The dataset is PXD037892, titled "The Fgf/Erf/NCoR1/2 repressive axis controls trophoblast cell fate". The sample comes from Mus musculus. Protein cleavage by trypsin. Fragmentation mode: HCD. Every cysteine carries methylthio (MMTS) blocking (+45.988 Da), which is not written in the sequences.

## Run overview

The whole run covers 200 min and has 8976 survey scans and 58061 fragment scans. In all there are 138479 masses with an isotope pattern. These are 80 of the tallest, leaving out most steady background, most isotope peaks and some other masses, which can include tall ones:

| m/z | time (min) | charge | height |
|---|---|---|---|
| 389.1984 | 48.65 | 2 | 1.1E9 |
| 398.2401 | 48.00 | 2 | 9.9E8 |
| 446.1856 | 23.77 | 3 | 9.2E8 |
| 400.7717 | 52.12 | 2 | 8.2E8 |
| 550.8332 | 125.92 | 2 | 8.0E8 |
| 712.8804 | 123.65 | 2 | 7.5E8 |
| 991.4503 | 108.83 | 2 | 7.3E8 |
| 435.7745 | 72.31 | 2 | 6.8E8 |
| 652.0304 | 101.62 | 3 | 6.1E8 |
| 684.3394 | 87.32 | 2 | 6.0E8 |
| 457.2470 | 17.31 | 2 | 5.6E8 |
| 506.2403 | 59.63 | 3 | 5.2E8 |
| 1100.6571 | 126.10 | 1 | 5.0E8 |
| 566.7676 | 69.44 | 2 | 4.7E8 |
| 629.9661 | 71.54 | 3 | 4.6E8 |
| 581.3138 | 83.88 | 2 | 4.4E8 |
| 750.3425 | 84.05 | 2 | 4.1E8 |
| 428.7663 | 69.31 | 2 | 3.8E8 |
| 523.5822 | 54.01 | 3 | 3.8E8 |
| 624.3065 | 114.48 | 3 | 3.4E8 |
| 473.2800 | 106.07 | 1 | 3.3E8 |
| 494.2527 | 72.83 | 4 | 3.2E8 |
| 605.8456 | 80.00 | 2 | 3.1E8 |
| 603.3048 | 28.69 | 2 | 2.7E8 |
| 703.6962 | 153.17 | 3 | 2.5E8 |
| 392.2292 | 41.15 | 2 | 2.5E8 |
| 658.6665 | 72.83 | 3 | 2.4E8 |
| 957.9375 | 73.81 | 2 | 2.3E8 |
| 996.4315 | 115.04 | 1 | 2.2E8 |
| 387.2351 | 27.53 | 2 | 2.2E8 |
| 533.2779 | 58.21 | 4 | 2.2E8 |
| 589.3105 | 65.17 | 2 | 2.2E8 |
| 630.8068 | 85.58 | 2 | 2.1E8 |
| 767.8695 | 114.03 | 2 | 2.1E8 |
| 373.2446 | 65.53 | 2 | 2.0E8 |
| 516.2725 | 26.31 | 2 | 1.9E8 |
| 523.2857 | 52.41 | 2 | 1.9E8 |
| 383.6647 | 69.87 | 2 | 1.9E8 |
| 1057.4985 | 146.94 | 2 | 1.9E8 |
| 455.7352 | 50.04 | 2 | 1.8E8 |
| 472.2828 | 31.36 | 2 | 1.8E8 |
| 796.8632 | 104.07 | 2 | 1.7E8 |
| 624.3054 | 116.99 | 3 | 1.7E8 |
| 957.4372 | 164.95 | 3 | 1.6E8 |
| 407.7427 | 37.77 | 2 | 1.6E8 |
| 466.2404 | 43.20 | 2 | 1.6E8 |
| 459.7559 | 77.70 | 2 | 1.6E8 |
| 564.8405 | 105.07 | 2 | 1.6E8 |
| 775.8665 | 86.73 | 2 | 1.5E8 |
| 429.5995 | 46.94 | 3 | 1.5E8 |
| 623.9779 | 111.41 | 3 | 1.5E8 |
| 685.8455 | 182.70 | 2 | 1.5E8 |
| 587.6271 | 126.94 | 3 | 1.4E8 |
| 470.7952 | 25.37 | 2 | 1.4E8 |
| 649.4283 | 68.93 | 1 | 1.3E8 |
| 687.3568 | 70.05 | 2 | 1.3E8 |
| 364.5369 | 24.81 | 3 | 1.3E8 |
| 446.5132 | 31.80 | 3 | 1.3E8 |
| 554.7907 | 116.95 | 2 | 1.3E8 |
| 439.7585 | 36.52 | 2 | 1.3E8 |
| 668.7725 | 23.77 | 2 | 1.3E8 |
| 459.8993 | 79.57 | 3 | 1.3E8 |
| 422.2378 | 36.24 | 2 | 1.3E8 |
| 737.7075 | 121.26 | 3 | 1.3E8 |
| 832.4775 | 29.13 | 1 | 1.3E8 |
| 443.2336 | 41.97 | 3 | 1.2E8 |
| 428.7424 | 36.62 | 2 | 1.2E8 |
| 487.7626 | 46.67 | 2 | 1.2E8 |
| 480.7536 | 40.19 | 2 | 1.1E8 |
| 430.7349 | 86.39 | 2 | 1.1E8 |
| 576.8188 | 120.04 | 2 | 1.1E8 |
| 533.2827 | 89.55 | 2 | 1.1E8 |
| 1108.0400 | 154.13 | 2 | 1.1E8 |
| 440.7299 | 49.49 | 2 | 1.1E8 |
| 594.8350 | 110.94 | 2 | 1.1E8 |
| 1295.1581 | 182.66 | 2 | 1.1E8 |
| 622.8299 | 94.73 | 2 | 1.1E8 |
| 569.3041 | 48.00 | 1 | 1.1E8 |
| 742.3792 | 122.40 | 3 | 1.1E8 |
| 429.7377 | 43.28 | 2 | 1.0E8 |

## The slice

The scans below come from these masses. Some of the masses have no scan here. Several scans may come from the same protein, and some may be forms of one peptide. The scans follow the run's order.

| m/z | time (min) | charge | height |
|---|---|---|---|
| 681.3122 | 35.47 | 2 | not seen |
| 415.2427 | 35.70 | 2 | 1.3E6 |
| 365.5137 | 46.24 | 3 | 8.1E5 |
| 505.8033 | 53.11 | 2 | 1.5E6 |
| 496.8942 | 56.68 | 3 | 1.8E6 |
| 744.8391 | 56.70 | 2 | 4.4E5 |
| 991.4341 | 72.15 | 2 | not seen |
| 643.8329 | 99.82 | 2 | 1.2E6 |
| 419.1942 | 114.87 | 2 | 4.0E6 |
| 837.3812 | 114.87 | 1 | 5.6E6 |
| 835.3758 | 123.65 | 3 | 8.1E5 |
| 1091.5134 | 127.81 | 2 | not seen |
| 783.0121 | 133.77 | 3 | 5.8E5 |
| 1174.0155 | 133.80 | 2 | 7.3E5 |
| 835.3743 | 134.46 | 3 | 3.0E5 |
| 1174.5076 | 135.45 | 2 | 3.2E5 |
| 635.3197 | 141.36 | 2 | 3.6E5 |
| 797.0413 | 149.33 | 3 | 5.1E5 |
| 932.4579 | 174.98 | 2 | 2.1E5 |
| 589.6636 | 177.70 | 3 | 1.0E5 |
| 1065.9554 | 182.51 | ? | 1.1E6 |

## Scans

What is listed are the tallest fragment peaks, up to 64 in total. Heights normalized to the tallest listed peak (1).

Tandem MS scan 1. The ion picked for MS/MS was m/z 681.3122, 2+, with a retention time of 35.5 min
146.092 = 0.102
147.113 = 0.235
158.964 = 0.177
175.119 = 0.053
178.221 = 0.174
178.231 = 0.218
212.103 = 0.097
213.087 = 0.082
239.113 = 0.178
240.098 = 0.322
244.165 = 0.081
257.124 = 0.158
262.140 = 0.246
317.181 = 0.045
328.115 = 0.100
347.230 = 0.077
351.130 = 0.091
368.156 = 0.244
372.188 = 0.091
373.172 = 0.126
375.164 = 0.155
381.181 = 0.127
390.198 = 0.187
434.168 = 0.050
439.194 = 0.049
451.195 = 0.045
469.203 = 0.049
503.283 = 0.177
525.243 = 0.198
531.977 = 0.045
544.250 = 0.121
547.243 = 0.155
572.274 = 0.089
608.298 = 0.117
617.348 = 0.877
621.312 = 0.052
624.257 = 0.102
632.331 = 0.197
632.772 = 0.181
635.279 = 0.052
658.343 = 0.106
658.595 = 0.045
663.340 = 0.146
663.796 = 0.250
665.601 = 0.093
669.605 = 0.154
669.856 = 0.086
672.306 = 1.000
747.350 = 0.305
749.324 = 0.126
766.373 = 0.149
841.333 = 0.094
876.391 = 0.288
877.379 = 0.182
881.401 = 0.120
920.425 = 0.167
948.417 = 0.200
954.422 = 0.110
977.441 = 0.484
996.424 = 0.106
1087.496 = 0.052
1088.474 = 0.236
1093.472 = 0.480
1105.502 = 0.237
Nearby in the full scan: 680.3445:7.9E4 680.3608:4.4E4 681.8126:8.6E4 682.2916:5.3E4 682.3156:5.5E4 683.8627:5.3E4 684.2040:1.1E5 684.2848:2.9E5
Ions assigned: 147.113 is y(1), 262.140 is y(2), 390.198 is y(3), 503.283 is y(4), 632.331 is y(5), 747.350 is y(6), 876.391 is y(7), 977.441 is y(8), 1105.502 is y(9), 257.124 is b(2), 372.188 is y(3)-H2O, 373.172 is y(3)-NH3, 1087.496 is y(9)-H2O, 1088.474 is y(9)-NH3, 544.250 is y(9)-H2O 2+, 239.113 is b(2)-H2O, 240.098 is b(2)-NH3, 368.156 is b(3)-NH3, 469.203 is b(4)-NH3, 841.333 is b(7)-H2O, 954.422 is b(8)-H2O, 672.306 is prec-H2O 2+
Putative peptide: QQQTEDELQDK
P(correct): 0.99

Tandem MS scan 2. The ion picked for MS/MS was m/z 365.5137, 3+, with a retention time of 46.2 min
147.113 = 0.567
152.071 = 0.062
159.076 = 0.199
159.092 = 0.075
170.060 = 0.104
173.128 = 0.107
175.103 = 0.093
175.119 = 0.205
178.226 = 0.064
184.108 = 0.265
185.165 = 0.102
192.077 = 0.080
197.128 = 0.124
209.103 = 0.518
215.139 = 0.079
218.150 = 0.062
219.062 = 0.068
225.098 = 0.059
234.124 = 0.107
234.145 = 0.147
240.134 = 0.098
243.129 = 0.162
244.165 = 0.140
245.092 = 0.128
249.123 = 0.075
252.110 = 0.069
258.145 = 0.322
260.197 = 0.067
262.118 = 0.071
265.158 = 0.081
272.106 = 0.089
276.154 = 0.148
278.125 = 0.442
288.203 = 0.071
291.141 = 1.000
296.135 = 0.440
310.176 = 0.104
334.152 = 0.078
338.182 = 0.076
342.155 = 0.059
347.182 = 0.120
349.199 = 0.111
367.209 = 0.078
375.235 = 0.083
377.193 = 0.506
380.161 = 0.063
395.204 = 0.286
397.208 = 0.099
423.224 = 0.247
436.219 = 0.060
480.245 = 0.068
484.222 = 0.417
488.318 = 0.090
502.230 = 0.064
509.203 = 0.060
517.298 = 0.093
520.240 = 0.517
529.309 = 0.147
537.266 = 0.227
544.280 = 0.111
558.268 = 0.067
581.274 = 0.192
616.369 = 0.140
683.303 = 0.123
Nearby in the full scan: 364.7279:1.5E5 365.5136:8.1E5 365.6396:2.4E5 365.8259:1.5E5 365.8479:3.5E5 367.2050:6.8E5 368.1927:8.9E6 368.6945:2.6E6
Ions assigned: 147.113 is y(1), 276.154 is y(2), 423.224 is y(3), 537.266 is y(4), 209.103 is b(2), 296.135 is b(3), 395.204 is b(4), 558.268 is b(5), 258.145 is y(2)-H2O, 520.240 is y(4)-NH3, 683.303 is y(5)-NH3, 342.155 is y(5)-NH3 2+, 278.125 is b(3)-H2O, 377.193 is b(4)-H2O, 367.209 is a(4), 225.098 is internal-HS, 234.124 is internal-NF-CO, 262.118 is internal-NF
Putative peptide: AHSVYNFEK
P(correct): 0.99

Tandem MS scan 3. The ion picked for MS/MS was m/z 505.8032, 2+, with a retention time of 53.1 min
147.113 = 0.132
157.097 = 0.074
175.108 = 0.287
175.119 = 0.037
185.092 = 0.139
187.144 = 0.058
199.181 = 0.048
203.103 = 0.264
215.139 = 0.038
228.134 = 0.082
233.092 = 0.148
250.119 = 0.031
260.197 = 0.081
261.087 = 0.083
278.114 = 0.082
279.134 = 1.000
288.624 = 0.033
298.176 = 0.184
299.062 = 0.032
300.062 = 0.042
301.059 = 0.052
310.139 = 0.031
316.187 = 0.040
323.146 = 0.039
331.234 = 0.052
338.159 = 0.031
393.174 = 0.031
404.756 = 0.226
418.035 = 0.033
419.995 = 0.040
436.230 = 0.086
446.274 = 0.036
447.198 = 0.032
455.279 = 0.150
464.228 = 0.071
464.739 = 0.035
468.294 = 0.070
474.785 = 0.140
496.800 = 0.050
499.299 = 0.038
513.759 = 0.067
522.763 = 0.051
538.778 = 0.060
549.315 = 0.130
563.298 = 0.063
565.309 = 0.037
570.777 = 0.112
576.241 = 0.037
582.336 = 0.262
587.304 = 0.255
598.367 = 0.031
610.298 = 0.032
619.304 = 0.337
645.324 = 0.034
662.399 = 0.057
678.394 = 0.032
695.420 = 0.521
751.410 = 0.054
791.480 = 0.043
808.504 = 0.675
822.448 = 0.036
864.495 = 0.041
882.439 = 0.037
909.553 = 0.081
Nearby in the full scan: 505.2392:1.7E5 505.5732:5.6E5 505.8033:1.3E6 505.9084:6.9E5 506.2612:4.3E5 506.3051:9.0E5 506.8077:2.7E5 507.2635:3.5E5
Ions assigned: 147.113 is y(1), 260.197 is y(2), 331.234 is y(3), 468.294 is y(4), 582.336 is y(5), 695.420 is y(6), 808.504 is y(7), 404.756 is y(7) 2+, 909.553 is y(8), 455.279 is y(8) 2+, 203.103 is b(2), 316.187 is b(3), 751.410 is b(7), 864.495 is b(8), 565.309 is y(5)-NH3, 678.394 is y(6)-NH3, 791.480 is y(7)-NH3, 446.274 is y(8)-H2O 2+, 185.092 is b(2)-H2O, 298.176 is b(3)-H2O, 175.108 is a(2), 496.800 is prec-H2O 2+, 187.144 is internal-TL-CO, 215.139 is internal-TL, 228.134 is internal-LN, 323.146 is internal-NHA, 436.230 is internal-LNHA
Putative peptide: TTLLNHALK
P(correct): 0.99

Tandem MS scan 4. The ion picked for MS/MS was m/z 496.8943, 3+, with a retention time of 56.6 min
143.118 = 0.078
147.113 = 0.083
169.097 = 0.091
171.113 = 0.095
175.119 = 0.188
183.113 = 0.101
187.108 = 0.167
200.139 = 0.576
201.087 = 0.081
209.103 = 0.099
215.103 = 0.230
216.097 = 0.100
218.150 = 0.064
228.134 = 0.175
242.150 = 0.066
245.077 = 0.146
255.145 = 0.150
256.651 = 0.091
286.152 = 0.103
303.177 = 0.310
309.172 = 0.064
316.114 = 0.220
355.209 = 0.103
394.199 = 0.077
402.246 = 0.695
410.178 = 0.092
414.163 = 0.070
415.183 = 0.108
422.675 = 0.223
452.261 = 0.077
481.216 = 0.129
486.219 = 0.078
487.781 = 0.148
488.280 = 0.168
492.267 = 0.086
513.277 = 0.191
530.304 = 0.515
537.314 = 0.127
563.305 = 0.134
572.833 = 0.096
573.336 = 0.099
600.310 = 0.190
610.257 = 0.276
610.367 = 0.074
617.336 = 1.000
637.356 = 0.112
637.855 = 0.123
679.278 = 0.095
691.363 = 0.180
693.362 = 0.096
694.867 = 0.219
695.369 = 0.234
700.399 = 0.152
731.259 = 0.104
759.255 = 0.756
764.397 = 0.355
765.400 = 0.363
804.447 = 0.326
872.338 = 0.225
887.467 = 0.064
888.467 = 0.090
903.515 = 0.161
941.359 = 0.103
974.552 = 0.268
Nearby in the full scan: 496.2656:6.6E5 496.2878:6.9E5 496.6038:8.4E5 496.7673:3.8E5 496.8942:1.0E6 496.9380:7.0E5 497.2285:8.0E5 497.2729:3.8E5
Ions assigned: 175.119 is y(1), 303.177 is y(2), 402.246 is y(3), 530.304 is y(4), 617.336 is y(5), 309.172 is y(5) 2+, 410.178 is b(4), 481.216 is b(5), 610.257 is b(6), 759.255 is b(7), 872.338 is b(8), 286.152 is y(2)-NH3, 513.277 is y(4)-NH3, 600.310 is y(5)-NH3, 941.359 is b(9)-H2O, 731.259 is a(7), 200.139 is internal-QV-CO, 201.087 is internal-AE, 209.103 is internal-AH, 216.097 is internal-SQ, 228.134 is internal-QV
Putative peptide: SNAHAECLSQVQR
P(correct): 0.99
Probably co-isolated: VDEAVAVLQAHHAK, 3+, precursor 496.60. Ions: 147.113 is y(1), 215.103 is b(2), 218.150 is y(2), 355.209 is y(3), 415.183 is b(4), 492.267 is y(4), 563.305 is y(5), 691.363 is y(6), 804.447 is y(7), 903.515 is y(8), 974.552 is y(9)

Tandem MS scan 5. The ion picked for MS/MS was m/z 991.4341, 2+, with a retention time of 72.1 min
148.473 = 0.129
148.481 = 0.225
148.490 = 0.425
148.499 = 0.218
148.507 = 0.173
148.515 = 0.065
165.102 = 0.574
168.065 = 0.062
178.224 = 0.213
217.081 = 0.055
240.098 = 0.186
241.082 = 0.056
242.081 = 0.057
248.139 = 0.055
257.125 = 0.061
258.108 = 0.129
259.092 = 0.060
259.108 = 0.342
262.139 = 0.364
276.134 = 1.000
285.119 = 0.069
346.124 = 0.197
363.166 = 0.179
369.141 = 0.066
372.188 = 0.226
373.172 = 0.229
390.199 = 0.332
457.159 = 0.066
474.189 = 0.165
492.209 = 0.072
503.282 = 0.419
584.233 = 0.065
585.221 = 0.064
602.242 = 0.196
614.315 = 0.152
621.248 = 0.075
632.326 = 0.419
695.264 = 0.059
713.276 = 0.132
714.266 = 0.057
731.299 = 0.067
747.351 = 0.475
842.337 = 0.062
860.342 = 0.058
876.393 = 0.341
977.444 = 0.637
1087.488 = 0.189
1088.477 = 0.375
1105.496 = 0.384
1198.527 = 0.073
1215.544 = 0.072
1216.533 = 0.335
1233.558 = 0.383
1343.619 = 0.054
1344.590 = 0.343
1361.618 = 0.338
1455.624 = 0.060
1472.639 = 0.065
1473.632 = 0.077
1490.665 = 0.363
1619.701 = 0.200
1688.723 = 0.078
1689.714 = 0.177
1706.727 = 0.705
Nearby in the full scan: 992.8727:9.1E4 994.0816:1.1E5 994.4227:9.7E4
Against scan 1, the neutral mass is about 620.24 Da heavier. Recurring here: scan 1's y(2), y(3), y(4), y(5), y(6), y(7), y(8) and y(9).
Ions assigned: 262.139 is y(2), 390.199 is y(3), 503.282 is y(4), 632.326 is y(5), 747.351 is y(6), 876.393 is y(7), 977.444 is y(8), 1105.496 is y(9), 1233.558 is y(10), 1361.618 is y(11), 1490.665 is y(12), 1619.701 is y(13), 1706.727 is y(14), 276.134 is b(2), 363.166 is b(3), 492.209 is b(4), 621.248 is b(5), 372.188 is y(3)-H2O, 373.172 is y(3)-NH3, 614.315 is y(5)-H2O, 1087.488 is y(9)-H2O, 1215.544 is y(10)-H2O, 1216.533 is y(10)-NH3, 1344.590 is y(11)-NH3, 1472.639 is y(12)-H2O, 1473.632 is y(12)-NH3, 1688.723 is y(14)-H2O, 1689.714 is y(14)-NH3, 259.108 is b(2)-NH3, 731.299 is b(6)-H2O, 860.342 is b(7)-NH3, 248.139 is a(2), 217.081 is internal-SE, 240.098 is internal-EQ-H2O, 241.082 is internal-EE-H2O, 257.125 is internal-QQ, 258.108 is internal-EQ, 259.092 is internal-EE, 346.124 is internal-SEE
Putative peptide: FQSEEQQQTEDELQDK
P(correct): 0.99

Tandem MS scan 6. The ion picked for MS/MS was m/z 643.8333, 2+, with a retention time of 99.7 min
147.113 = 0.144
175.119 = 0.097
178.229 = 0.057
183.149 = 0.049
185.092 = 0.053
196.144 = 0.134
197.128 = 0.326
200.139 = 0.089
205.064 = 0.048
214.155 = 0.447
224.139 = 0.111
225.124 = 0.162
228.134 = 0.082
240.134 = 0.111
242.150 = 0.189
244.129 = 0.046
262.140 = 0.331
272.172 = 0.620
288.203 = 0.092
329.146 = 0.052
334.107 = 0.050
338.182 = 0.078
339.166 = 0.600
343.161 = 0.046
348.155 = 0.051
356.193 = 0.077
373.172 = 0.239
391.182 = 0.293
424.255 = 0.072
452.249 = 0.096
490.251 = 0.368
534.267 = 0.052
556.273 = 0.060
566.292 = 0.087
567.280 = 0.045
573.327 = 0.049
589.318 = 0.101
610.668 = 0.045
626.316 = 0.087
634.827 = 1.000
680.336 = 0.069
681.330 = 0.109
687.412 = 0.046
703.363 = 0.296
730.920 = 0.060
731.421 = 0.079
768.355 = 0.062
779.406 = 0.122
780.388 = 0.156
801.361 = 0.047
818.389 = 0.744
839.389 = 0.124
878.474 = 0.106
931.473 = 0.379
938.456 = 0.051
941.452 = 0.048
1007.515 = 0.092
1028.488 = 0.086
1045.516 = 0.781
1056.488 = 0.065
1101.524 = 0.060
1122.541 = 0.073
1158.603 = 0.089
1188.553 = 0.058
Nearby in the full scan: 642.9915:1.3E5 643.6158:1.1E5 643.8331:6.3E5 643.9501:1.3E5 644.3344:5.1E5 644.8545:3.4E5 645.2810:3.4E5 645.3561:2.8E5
Ions assigned: 147.113 is y(1), 262.140 is y(2), 391.182 is y(3), 490.251 is y(4), 589.318 is y(5), 703.363 is y(6), 818.389 is y(7), 931.473 is y(8), 1045.516 is y(9), 1158.603 is y(10), 242.150 is b(2), 356.193 is b(3), 244.129 is y(2)-H2O, 373.172 is y(3)-H2O, 801.361 is y(7)-NH3, 1028.488 is y(9)-NH3, 224.139 is b(2)-H2O, 225.124 is b(2)-NH3, 338.182 is b(3)-H2O, 339.166 is b(3)-NH3, 452.249 is b(4)-NH3, 566.292 is b(5)-H2O, 567.280 is b(5)-NH3, 680.336 is b(6)-H2O, 779.406 is b(7)-H2O, 780.388 is b(7)-NH3, 878.474 is b(8)-H2O, 1007.515 is b(9)-H2O, 1122.541 is b(10)-H2O, 214.155 is a(2), 634.827 is prec-H2O 2+, 200.139 is internal-LN-CO, 228.134 is internal-LN, 329.146 is internal-DNV, 343.161 is internal-NLD
Putative peptide: QLNLDNVVEDK
P(correct): 0.99

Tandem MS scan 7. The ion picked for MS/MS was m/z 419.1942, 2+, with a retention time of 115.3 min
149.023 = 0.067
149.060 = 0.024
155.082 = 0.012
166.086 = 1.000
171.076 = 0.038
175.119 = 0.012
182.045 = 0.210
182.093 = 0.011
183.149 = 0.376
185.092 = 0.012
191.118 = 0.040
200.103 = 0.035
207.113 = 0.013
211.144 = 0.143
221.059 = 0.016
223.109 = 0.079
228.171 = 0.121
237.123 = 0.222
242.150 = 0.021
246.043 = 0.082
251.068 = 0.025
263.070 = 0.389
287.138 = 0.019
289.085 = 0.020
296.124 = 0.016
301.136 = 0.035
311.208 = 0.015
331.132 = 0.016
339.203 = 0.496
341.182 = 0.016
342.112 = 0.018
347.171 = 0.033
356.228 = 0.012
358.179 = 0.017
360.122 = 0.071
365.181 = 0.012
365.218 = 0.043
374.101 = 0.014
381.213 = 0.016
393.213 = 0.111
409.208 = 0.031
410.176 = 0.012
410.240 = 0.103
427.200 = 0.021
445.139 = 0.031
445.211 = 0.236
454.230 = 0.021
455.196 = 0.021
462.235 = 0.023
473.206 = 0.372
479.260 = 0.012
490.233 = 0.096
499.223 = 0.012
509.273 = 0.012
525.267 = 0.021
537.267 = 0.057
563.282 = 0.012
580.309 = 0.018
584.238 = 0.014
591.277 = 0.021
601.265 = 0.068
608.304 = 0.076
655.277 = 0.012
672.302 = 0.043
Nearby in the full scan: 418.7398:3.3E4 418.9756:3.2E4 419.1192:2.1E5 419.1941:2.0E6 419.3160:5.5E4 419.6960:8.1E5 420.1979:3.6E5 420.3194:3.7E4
Ions assigned: 166.086 is y(1), 237.123 is y(2), 365.181 is y(3), 263.070 is b(2), 360.122 is b(3), 473.206 is b(4), 601.265 is b(5), 672.302 is b(6), 347.171 is y(3)-H2O, 296.124 is b(3)-CH4SO, 342.112 is b(3)-H2O, 409.208 is b(4)-CH4SO, 455.196 is b(4)-H2O, 537.267 is b(5)-CH4SO, 584.238 is b(5)-NH3, 608.304 is b(6)-CH4SO, 655.277 is b(6)-NH3, 445.211 is a(4), 183.149 is internal-PI-CO, 200.103 is internal-QA, 211.144 is internal-PI, 242.150 is internal-IQ, 339.203 is internal-PIQ, 358.179 is internal-M(ox)PI, 410.240 is internal-PIQA
Putative peptide: DM(ox)PIQAF
P(correct): 0.98

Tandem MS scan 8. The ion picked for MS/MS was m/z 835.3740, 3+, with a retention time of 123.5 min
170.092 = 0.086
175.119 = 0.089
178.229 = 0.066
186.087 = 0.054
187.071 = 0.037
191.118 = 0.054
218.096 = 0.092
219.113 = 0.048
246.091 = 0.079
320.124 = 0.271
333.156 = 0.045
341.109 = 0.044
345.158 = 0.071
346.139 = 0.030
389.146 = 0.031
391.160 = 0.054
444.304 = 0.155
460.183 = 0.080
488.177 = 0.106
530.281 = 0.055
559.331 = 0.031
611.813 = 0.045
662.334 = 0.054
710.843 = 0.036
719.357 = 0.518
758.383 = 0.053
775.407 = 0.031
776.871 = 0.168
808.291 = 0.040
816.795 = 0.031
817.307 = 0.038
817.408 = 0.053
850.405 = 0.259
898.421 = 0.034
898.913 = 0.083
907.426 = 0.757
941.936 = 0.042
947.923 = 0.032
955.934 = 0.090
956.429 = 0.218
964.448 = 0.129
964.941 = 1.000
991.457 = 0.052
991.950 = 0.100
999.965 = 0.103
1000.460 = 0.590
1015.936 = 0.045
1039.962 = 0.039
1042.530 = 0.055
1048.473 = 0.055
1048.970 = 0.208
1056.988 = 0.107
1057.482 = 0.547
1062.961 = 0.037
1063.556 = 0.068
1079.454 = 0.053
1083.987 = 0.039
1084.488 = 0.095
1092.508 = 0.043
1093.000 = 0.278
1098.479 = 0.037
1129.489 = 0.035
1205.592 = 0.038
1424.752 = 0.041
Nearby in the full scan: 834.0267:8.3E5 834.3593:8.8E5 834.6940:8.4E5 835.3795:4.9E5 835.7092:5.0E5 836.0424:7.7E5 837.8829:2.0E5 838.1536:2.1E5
Ions assigned: 175.119 is y(1), 444.304 is y(3), 559.331 is y(4), 775.407 is y(6), 530.281 is y(9) 2+, 611.813 is y(10) 2+, 662.334 is y(11) 2+, 719.357 is y(12) 2+, 776.871 is y(13) 2+, 850.405 is y(14) 2+, 907.426 is y(15) 2+, 964.941 is y(16) 2+, 1000.460 is y(17) 2+, 1057.482 is y(18) 2+, 1093.000 is y(19) 2+, 320.124 is b(3), 391.160 is b(4), 758.383 is y(6)-NH3, 1042.530 is y(9)-NH3, 1205.592 is y(10)-NH3, 710.843 is y(12)-NH3 2+, 898.421 is y(15)-H2O 2+, 898.913 is y(15)-NH3 2+, 955.934 is y(16)-H2O 2+, 956.429 is y(16)-NH3 2+, 991.457 is y(17)-H2O 2+, 991.950 is y(17)-NH3 2+, 1048.473 is y(18)-H2O 2+, 1048.970 is y(18)-NH3 2+, 1083.987 is y(19)-H2O 2+, 1084.488 is y(19)-NH3 2+, 488.177 is b(5)-NH3, 186.087 is internal-AN, 187.071 is internal-AN(deam), 191.118 is internal-FA-CO, 219.113 is internal-FA, 333.156 is internal-FAN
Putative peptide: GDFANAN(deam)NFDNTYGQVSEDLRR
P(correct): 0.85
Next best: GDFAN(deam)ANNFDNTYGQVSEDLRR, 0.10

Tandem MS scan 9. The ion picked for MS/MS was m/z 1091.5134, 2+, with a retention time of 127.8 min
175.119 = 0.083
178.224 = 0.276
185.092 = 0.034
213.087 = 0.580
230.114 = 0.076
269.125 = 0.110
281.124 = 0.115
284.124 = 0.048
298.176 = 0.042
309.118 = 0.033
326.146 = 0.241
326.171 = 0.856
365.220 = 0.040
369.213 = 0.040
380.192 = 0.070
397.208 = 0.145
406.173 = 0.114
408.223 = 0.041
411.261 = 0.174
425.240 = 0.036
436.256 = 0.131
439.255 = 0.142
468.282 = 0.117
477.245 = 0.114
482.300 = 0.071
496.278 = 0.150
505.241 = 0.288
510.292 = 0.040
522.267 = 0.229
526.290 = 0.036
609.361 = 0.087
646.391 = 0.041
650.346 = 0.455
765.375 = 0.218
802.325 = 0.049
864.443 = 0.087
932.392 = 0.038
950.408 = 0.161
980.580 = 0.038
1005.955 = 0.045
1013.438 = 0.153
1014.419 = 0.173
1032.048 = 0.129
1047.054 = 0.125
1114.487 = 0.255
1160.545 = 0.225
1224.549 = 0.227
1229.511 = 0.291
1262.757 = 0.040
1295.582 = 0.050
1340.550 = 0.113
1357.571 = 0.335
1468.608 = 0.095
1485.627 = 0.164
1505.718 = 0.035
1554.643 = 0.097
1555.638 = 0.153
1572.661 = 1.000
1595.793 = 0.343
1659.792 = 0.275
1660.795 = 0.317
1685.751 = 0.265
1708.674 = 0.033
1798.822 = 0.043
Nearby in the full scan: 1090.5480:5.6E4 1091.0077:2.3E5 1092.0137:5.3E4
Ions assigned: 175.119 is y(1), 650.346 is y(6), 765.375 is y(7), 864.443 is y(8), 1013.438 is y(9), 1114.487 is y(10), 1229.511 is y(11), 1357.571 is y(12), 1485.627 is y(13), 1572.661 is y(14), 1685.751 is y(15), 1798.822 is y(16), 1005.955 is y(18) 2+, 496.278 is b(5), 609.361 is b(6), 1340.550 is y(12)-NH3, 1468.608 is y(13)-NH3, 1554.643 is y(14)-H2O, 1555.638 is y(14)-NH3, 468.282 is a(5), 284.124 is internal-APD, 326.171 is internal-PDL, 397.208 is internal-APDL, 439.255 is internal-PDLI, 526.290 is internal-PDLIS
Putative peptide: VAPDLISQQDTCVDSTSSLR at M+1
P(correct): 0.99

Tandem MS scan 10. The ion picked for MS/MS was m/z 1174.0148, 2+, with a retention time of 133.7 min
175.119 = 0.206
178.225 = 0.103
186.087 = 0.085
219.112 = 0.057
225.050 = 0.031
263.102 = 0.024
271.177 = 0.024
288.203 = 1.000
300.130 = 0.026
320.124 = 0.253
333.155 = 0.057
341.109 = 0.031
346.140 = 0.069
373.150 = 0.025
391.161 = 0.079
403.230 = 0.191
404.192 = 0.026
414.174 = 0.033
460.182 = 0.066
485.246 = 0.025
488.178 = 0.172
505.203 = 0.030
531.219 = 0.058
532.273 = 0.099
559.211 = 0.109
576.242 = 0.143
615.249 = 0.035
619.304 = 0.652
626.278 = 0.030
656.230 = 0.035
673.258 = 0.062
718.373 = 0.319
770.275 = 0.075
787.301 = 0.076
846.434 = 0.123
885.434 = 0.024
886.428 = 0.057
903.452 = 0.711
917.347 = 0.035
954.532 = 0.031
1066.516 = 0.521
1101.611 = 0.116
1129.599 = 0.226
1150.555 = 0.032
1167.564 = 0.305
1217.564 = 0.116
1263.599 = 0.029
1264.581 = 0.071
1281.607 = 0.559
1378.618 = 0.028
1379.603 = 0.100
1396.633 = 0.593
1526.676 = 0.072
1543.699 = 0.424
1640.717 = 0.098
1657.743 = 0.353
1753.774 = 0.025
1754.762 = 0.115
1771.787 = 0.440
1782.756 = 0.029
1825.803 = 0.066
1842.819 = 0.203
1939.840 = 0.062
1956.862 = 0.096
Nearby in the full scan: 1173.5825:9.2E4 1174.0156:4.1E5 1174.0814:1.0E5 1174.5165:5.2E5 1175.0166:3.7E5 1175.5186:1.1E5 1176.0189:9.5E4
Against scan 8, this peptide measures about 157.09 Da lighter. Shared peaks include scan 8's b(3), b(4) and y(1).
Ions assigned: 175.119 is y(1), 288.203 is y(2), 403.230 is y(3), 532.273 is y(4), 619.304 is y(5), 718.373 is y(6), 846.434 is y(7), 903.452 is y(8), 1066.516 is y(9), 1167.564 is y(10), 1281.607 is y(11), 1396.633 is y(12), 1543.699 is y(13), 1657.743 is y(14), 1771.787 is y(15), 1842.819 is y(16), 1956.862 is y(17), 320.124 is b(3), 391.161 is b(4), 505.203 is b(5), 576.242 is b(6), 271.177 is y(2)-NH3, 885.434 is y(8)-H2O, 886.428 is y(8)-NH3, 1263.599 is y(11)-H2O, 1264.581 is y(11)-NH3, 1378.618 is y(12)-H2O, 1379.603 is y(12)-NH3, 1526.676 is y(13)-NH3, 1640.717 is y(14)-NH3, 1753.774 is y(15)-H2O, 1754.762 is y(15)-NH3, 1825.803 is y(16)-NH3, 1939.840 is y(17)-NH3, 373.150 is b(4)-H2O, 488.178 is b(5)-NH3, 559.211 is b(6)-NH3, 673.258 is b(7)-NH3, 787.301 is b(8)-NH3, 186.087 is internal-AN, 219.112 is internal-FA, 263.102 is internal-DF, 300.130 is internal-NAN, 333.155 is internal-FAN, 404.192 is internal-FANA, 414.174 is internal-NANN
Putative peptide: GDFANANNFDNTYGQVSEDLR
P(correct): 0.99

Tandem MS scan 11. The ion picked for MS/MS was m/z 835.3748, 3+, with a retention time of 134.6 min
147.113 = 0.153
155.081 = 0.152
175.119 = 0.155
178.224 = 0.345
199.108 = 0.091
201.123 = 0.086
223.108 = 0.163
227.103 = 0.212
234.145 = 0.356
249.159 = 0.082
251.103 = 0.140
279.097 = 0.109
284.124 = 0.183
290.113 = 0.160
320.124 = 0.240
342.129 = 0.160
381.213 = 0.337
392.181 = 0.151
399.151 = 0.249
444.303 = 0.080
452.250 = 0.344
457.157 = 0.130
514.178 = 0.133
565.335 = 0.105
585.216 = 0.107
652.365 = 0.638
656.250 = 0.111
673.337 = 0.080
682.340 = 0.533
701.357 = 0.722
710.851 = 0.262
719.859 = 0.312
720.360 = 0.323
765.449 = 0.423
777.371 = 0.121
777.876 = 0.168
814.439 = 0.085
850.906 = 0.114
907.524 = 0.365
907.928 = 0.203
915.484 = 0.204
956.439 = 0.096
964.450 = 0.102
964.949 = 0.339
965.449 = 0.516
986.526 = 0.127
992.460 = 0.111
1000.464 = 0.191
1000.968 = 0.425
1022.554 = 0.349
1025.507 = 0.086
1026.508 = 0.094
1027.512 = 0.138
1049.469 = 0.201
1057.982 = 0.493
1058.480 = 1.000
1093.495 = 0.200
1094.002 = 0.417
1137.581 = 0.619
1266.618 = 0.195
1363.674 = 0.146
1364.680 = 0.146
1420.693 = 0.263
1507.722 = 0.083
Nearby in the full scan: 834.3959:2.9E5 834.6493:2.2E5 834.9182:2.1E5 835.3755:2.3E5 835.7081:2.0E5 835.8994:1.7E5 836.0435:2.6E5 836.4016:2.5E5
The same precursor as scan 8, but 11 min later. A modification may sit on another residue here, which would move the fragments between the two sites. The peaks in common include that scan's b(3), y(1), y(3), y(16) 2+ and y(17) 2+.
Ions assigned: 175.119 is y(1), 444.303 is y(3), 719.859 is y(12) 2+, 777.371 is y(13) 2+, 850.906 is y(14) 2+, 907.928 is y(15) 2+, 964.949 is y(16) 2+, 1000.464 is y(17) 2+, 320.124 is b(3), 1420.693 is y(12)-H2O, 710.851 is y(12)-H2O 2+, 956.439 is y(16)-NH3 2+, 720.360 is y(12) 2+ M+1, 777.876 is y(13) 2+ M+1, 965.449 is y(16) 2+ M+1, 1000.968 is y(17) 2+ M+1
Putative peptide: GDFANANNFDN(deam)TYGQVSEDLRR
P(correct): 0.55
Next best: GDFANANNFDNTYGQ(deam)VSEDLRR, 0.25; other, 0.20

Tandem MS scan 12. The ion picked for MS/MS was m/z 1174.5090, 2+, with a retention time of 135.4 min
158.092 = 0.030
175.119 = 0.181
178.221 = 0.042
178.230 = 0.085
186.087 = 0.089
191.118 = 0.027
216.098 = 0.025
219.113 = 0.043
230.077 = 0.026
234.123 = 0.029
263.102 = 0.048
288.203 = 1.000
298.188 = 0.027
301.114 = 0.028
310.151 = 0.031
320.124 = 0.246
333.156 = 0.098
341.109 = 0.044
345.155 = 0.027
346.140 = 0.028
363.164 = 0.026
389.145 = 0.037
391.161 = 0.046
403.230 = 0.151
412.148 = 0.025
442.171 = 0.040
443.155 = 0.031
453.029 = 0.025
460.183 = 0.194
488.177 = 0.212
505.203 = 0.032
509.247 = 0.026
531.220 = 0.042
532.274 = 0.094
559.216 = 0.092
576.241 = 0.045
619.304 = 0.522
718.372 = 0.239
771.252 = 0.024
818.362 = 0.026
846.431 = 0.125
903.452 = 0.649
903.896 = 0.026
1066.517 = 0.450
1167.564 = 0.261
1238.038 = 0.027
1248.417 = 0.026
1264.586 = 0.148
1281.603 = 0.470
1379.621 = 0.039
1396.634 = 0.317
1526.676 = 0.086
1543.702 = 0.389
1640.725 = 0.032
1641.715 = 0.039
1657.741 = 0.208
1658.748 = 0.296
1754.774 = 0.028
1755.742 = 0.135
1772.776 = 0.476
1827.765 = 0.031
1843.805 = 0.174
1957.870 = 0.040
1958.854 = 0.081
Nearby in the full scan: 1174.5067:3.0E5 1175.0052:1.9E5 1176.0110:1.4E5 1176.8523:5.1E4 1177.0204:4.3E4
Compared with scan 10, the neutral mass is about 0.99 Da heavier. Recurring here: scan 10's y(6), y(7), y(8), y(9), y(10), y(11), y(12) and y(13). Shifted by that mass: that scan's y(15) to 1772.776, y(16) to 1843.805.
Ions assigned: 175.119 is y(1), 288.203 is y(2), 403.230 is y(3), 532.274 is y(4), 619.304 is y(5), 718.372 is y(6), 846.431 is y(7), 903.452 is y(8), 1066.517 is y(9), 1167.564 is y(10), 1281.603 is y(11), 1396.634 is y(12), 1543.702 is y(13), 1772.776 is y(15), 1843.805 is y(16), 320.124 is b(3), 391.161 is b(4), 505.203 is b(5), 576.241 is b(6), 158.092 is y(1)-NH3, 1264.586 is y(11)-NH3, 1526.676 is y(13)-NH3, 1640.725 is y(14)-H2O, 1641.715 is y(14)-NH3, 1754.774 is y(15)-H2O, 1755.742 is y(15)-NH3, 488.177 is b(5)-NH3, 559.216 is b(6)-NH3, 363.164 is a(4), 186.087 is internal-AN, 191.118 is internal-FA-CO, 216.098 is internal-NT, 219.113 is internal-FA, 230.077 is internal-NN(deam), 263.102 is internal-DF, 301.114 is internal-ANN(deam), 333.156 is internal-FAN
Putative peptide: GDFANANN(deam)FDNTYGQVSEDLR
P(correct): 0.55
Next best: GDFANAN(deam)NFDNTYGQVSEDLR, 0.40

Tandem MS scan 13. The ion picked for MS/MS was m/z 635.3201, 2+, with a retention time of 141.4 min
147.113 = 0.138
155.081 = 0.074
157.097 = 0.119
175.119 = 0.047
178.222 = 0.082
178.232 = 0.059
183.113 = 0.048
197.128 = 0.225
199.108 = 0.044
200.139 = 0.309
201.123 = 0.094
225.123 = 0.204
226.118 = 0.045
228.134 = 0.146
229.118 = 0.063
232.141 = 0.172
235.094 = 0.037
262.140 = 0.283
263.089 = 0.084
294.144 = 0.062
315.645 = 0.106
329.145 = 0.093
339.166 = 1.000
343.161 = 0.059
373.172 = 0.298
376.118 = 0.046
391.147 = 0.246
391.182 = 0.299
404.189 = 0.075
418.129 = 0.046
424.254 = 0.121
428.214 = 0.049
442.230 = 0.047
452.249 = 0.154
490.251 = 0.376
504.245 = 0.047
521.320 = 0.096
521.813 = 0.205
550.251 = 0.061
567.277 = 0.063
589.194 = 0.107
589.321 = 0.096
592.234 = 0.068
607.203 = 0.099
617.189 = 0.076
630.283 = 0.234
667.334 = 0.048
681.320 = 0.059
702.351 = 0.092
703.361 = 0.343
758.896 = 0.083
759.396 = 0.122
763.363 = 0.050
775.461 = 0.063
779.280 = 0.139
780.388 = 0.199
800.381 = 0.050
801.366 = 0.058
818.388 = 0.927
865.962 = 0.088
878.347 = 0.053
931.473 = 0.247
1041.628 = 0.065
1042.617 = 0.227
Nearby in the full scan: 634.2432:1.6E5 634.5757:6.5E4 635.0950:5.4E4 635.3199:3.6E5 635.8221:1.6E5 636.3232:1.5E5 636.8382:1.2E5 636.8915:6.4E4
Relative to scan 6, the neutral mass is about 17.03 Da lighter. Shared peaks include that scan's y(1), y(2), y(3), y(4), y(5), y(6), y(7) and y(8). Moved by the same mass: that scan's b(2) to 225.123, b(3) to 339.166.
Ions assigned: 147.113 is y(1), 262.140 is y(2), 391.182 is y(3), 490.251 is y(4), 589.321 is y(5), 703.361 is y(6), 818.388 is y(7), 931.473 is y(8), 225.123 is b(2), 339.166 is b(3), 452.249 is b(4), 567.277 is b(5), 681.320 is b(6), 780.388 is b(7), 373.172 is y(3)-H2O, 800.381 is y(7)-H2O, 801.366 is y(7)-NH3, 550.251 is b(5)-NH3, 763.363 is b(7)-NH3, 197.128 is a(2), 424.254 is a(4), 200.139 is internal-LN-CO, 201.123 is internal-LD-CO, 228.134 is internal-LN, 229.118 is internal-LD, 329.145 is internal-DNV, 343.161 is internal-NLD, 428.214 is internal-DNVV, 442.230 is internal-LDNV
Putative peptide: (pyro)-QLNLDNVVEDK
P(correct): 0.99

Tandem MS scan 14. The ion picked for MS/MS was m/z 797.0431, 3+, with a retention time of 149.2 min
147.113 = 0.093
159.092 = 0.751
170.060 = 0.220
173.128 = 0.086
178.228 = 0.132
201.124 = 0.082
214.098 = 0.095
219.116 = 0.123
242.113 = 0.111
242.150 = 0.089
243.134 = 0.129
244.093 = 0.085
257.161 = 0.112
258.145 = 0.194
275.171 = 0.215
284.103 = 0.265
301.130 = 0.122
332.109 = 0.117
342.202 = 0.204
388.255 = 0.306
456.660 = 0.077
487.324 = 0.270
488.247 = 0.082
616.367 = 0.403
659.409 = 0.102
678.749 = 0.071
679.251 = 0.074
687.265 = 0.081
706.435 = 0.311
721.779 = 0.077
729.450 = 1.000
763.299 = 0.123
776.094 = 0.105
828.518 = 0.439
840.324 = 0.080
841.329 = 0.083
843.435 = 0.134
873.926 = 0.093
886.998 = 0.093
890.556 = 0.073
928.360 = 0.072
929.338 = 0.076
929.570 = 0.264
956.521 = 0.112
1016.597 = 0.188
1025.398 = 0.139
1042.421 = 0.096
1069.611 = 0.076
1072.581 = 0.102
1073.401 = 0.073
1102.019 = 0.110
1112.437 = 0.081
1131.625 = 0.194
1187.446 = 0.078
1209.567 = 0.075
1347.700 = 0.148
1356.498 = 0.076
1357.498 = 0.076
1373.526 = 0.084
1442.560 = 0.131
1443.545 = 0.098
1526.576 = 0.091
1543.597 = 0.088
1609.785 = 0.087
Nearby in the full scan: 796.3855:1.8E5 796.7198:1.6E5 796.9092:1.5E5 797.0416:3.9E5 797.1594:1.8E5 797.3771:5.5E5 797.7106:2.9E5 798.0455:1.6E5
Ions assigned: 147.113 is y(1), 275.171 is y(2), 388.255 is y(3), 487.324 is y(4), 616.367 is y(5), 729.450 is y(6), 828.518 is y(7), 929.570 is y(8), 1016.597 is y(9), 1131.625 is y(10), 1347.700 is y(12), 1609.785 is y(14), 873.926 is y(15) 2+, 1102.019 is y(19) 2+, 301.130 is b(2), 929.338 is b(7), 1042.421 is b(8), 1373.526 is b(11), 687.265 is b(11) 2+, 257.161 is y(2)-H2O, 258.145 is y(2)-NH3, 284.103 is b(2)-NH3, 456.660 is b(7)-NH3 2+, 1025.398 is b(8)-NH3, 1112.437 is b(9)-NH3, 1356.498 is b(11)-NH3, 678.749 is b(11)-NH3 2+, 721.779 is b(12)-H2O 2+, 1543.597 is b(13)-H2O, 173.128 is internal-LS-CO, 201.124 is internal-LS, 242.150 is internal-LQ, 243.134 is internal-LE, 244.093 is internal-NE, 332.109 is internal-SED, 342.202 is internal-VLE, 159.092 is immonium W, 679.251 is b(11)-NH3 2+ M+1, 1357.498 is b(11)-NH3 M+1
Putative peptide: WNENVHCLSEDSTVLEVLQK
P(correct): 0.99

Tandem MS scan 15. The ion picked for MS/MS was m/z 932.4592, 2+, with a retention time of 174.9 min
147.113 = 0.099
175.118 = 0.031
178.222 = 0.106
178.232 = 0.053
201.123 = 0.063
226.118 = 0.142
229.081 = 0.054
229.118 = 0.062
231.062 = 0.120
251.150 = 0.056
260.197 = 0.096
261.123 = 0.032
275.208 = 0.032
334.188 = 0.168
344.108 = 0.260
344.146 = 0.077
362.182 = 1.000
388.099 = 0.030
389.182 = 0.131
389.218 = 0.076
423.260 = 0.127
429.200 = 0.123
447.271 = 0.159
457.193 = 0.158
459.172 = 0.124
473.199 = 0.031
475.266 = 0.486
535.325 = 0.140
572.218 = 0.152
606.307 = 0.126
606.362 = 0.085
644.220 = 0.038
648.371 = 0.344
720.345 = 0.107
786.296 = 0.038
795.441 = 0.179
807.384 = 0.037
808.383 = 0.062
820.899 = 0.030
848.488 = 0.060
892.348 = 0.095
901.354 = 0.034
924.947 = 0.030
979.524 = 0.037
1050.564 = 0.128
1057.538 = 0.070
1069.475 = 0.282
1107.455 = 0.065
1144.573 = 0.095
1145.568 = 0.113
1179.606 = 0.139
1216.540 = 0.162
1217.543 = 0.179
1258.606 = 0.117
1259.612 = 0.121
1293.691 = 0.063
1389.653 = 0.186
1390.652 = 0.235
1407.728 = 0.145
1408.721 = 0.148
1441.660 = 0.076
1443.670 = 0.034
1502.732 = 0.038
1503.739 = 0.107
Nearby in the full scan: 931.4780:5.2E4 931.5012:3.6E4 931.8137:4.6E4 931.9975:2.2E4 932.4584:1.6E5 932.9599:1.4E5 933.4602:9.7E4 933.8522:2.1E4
Ions assigned: 147.113 is y(1), 260.197 is y(2), 423.260 is y(3), 648.371 is y(5), 795.441 is y(6), 1057.538 is y(8), 1144.573 is y(9), 1258.606 is y(10), 1389.653 is y(11), 1502.732 is y(12), 362.182 is b(3), 475.266 is b(4), 606.307 is b(5), 720.345 is b(6), 807.384 is b(7), 1069.475 is b(9), 1216.540 is b(10), 1441.660 is b(12), 334.188 is a(3), 447.271 is a(4), 226.118 is internal-PQ, 251.150 is internal-IH, 389.182 is internal-PQY, 1145.568 is y(9) M+1, 1217.543 is b(10) M+1, 1259.612 is y(10) M+1, 1390.652 is y(11) M+1
Putative peptide: (pyro)-QIHLMNSFDFPQYLK
P(correct): 0.99

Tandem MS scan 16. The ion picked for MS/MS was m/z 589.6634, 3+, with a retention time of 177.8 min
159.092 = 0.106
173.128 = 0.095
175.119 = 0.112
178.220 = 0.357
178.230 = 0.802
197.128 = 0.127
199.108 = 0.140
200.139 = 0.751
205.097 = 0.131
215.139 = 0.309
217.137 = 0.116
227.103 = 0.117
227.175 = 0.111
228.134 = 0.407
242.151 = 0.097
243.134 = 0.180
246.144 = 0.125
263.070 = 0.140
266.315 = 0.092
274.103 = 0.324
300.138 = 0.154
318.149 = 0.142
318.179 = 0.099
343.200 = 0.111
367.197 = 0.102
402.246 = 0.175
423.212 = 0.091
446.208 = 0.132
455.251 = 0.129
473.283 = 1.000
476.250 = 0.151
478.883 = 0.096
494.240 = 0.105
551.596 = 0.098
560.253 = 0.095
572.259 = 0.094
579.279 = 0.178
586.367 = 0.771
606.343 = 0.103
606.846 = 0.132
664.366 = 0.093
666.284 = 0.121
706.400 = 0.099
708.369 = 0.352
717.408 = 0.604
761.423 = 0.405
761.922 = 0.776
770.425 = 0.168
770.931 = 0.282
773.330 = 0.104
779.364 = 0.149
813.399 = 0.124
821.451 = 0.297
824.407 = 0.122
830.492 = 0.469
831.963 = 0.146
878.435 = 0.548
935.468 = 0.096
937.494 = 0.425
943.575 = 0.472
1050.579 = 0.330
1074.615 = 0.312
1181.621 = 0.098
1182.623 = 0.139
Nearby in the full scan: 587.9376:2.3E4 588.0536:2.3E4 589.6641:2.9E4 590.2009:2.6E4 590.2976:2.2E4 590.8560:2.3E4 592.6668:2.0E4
Ions assigned: 175.119 is y(1), 402.246 is y(3), 473.283 is y(4), 586.367 is y(5), 717.408 is y(6), 830.492 is y(7), 943.575 is y(8), 1074.615 is y(9), 606.343 is y(10) 2+, 706.400 is y(12) 2+, 770.425 is y(13) 2+, 228.134 is b(2), 824.407 is b(7), 937.494 is b(8), 1050.579 is b(9), 1181.621 is b(10), 761.423 is y(13)-H2O 2+, 761.922 is y(13)-NH3 2+, 200.139 is a(2), 227.175 is internal-LL, 242.151 is internal-LQ, 606.846 is y(10) 2+ M+1, 770.931 is y(13) 2+ M+1, 1182.623 is b(10) M+1
Putative peptide: NLQSLHMLLMLALNR
P(correct): 0.99

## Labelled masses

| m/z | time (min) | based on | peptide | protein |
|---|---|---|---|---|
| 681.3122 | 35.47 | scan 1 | QQQTEDELQDK | CSN2 of Bos taurus, a contaminant |
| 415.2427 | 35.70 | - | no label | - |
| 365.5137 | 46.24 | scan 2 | AHSVYNFEK | Orc4 |
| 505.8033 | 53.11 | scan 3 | TTLLNHALK | Orc4 |
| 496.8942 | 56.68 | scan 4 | SNAHAECLSQVQR | Orc4 |
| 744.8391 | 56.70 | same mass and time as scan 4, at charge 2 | SNAHAECLSQVQR | Orc4 |
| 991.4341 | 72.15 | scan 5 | FQSEEQQQTEDELQDK | CSN2 of Bos taurus, a contaminant |
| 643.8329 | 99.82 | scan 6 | QLNLDNVVEDK | Orc4 |
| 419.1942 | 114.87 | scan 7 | DM(ox)PIQAF | CSN2 of Bos taurus, a contaminant |
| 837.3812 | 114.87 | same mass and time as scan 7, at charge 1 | DM(ox)PIQAF | CSN2 of Bos taurus, a contaminant |
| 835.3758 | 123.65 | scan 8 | GDFANAN(deam)NFDNTYGQVSEDLRR (site uncertain) | Fga |
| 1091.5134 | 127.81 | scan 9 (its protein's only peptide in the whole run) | VAPDLISQQDTCVDSTSSLR at M+1 | Caap1 (rests on one peptide) |
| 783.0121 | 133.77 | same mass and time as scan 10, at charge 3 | GDFANANNFDNTYGQVSEDLR | Fga |
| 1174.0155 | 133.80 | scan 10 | GDFANANNFDNTYGQVSEDLR | Fga |
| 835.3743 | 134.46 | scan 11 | GDFANANNFDN(deam)TYGQVSEDLRR (uncertain) | Fga, if the peptide is right |
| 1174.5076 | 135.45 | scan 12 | GDFANANN(deam)FDNTYGQVSEDLR (site uncertain) | Fga |
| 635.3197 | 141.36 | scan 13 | (pyro)-QLNLDNVVEDK | Orc4 |
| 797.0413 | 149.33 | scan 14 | WNENVHCLSEDSTVLEVLQK | Orc4 |
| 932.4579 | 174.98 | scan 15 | (pyro)-QIHLMNSFDFPQYLK | Orc4 |
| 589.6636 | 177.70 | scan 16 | NLQSLHMLLMLALNR | Orc4 |
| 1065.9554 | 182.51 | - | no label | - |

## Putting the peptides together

- Scans 1, 5 and 7: 3 peptides of Beta-casein (CSN2, P02666, Bos taurus), a common contaminant. These scans cover residues 48-63 and 199-205 of its 224 residues.
- Scans 2, 3, 4, 6, 13, 14, 15 and 16: 7 peptides of Origin recognition complex subunit 4 (Orc4, O88708). These scans cover residues 8-20, 72-80, 114-124, 211-225, 246-265, 272-286 and 358-366 of its 433 residues.
- Scans 8, 10 and 12: 2 peptides of Fibrinogen alpha chain (Fga, E9PV24). These scans cover residues 116-137 of its 789 residues. Scan 11 may belong here too.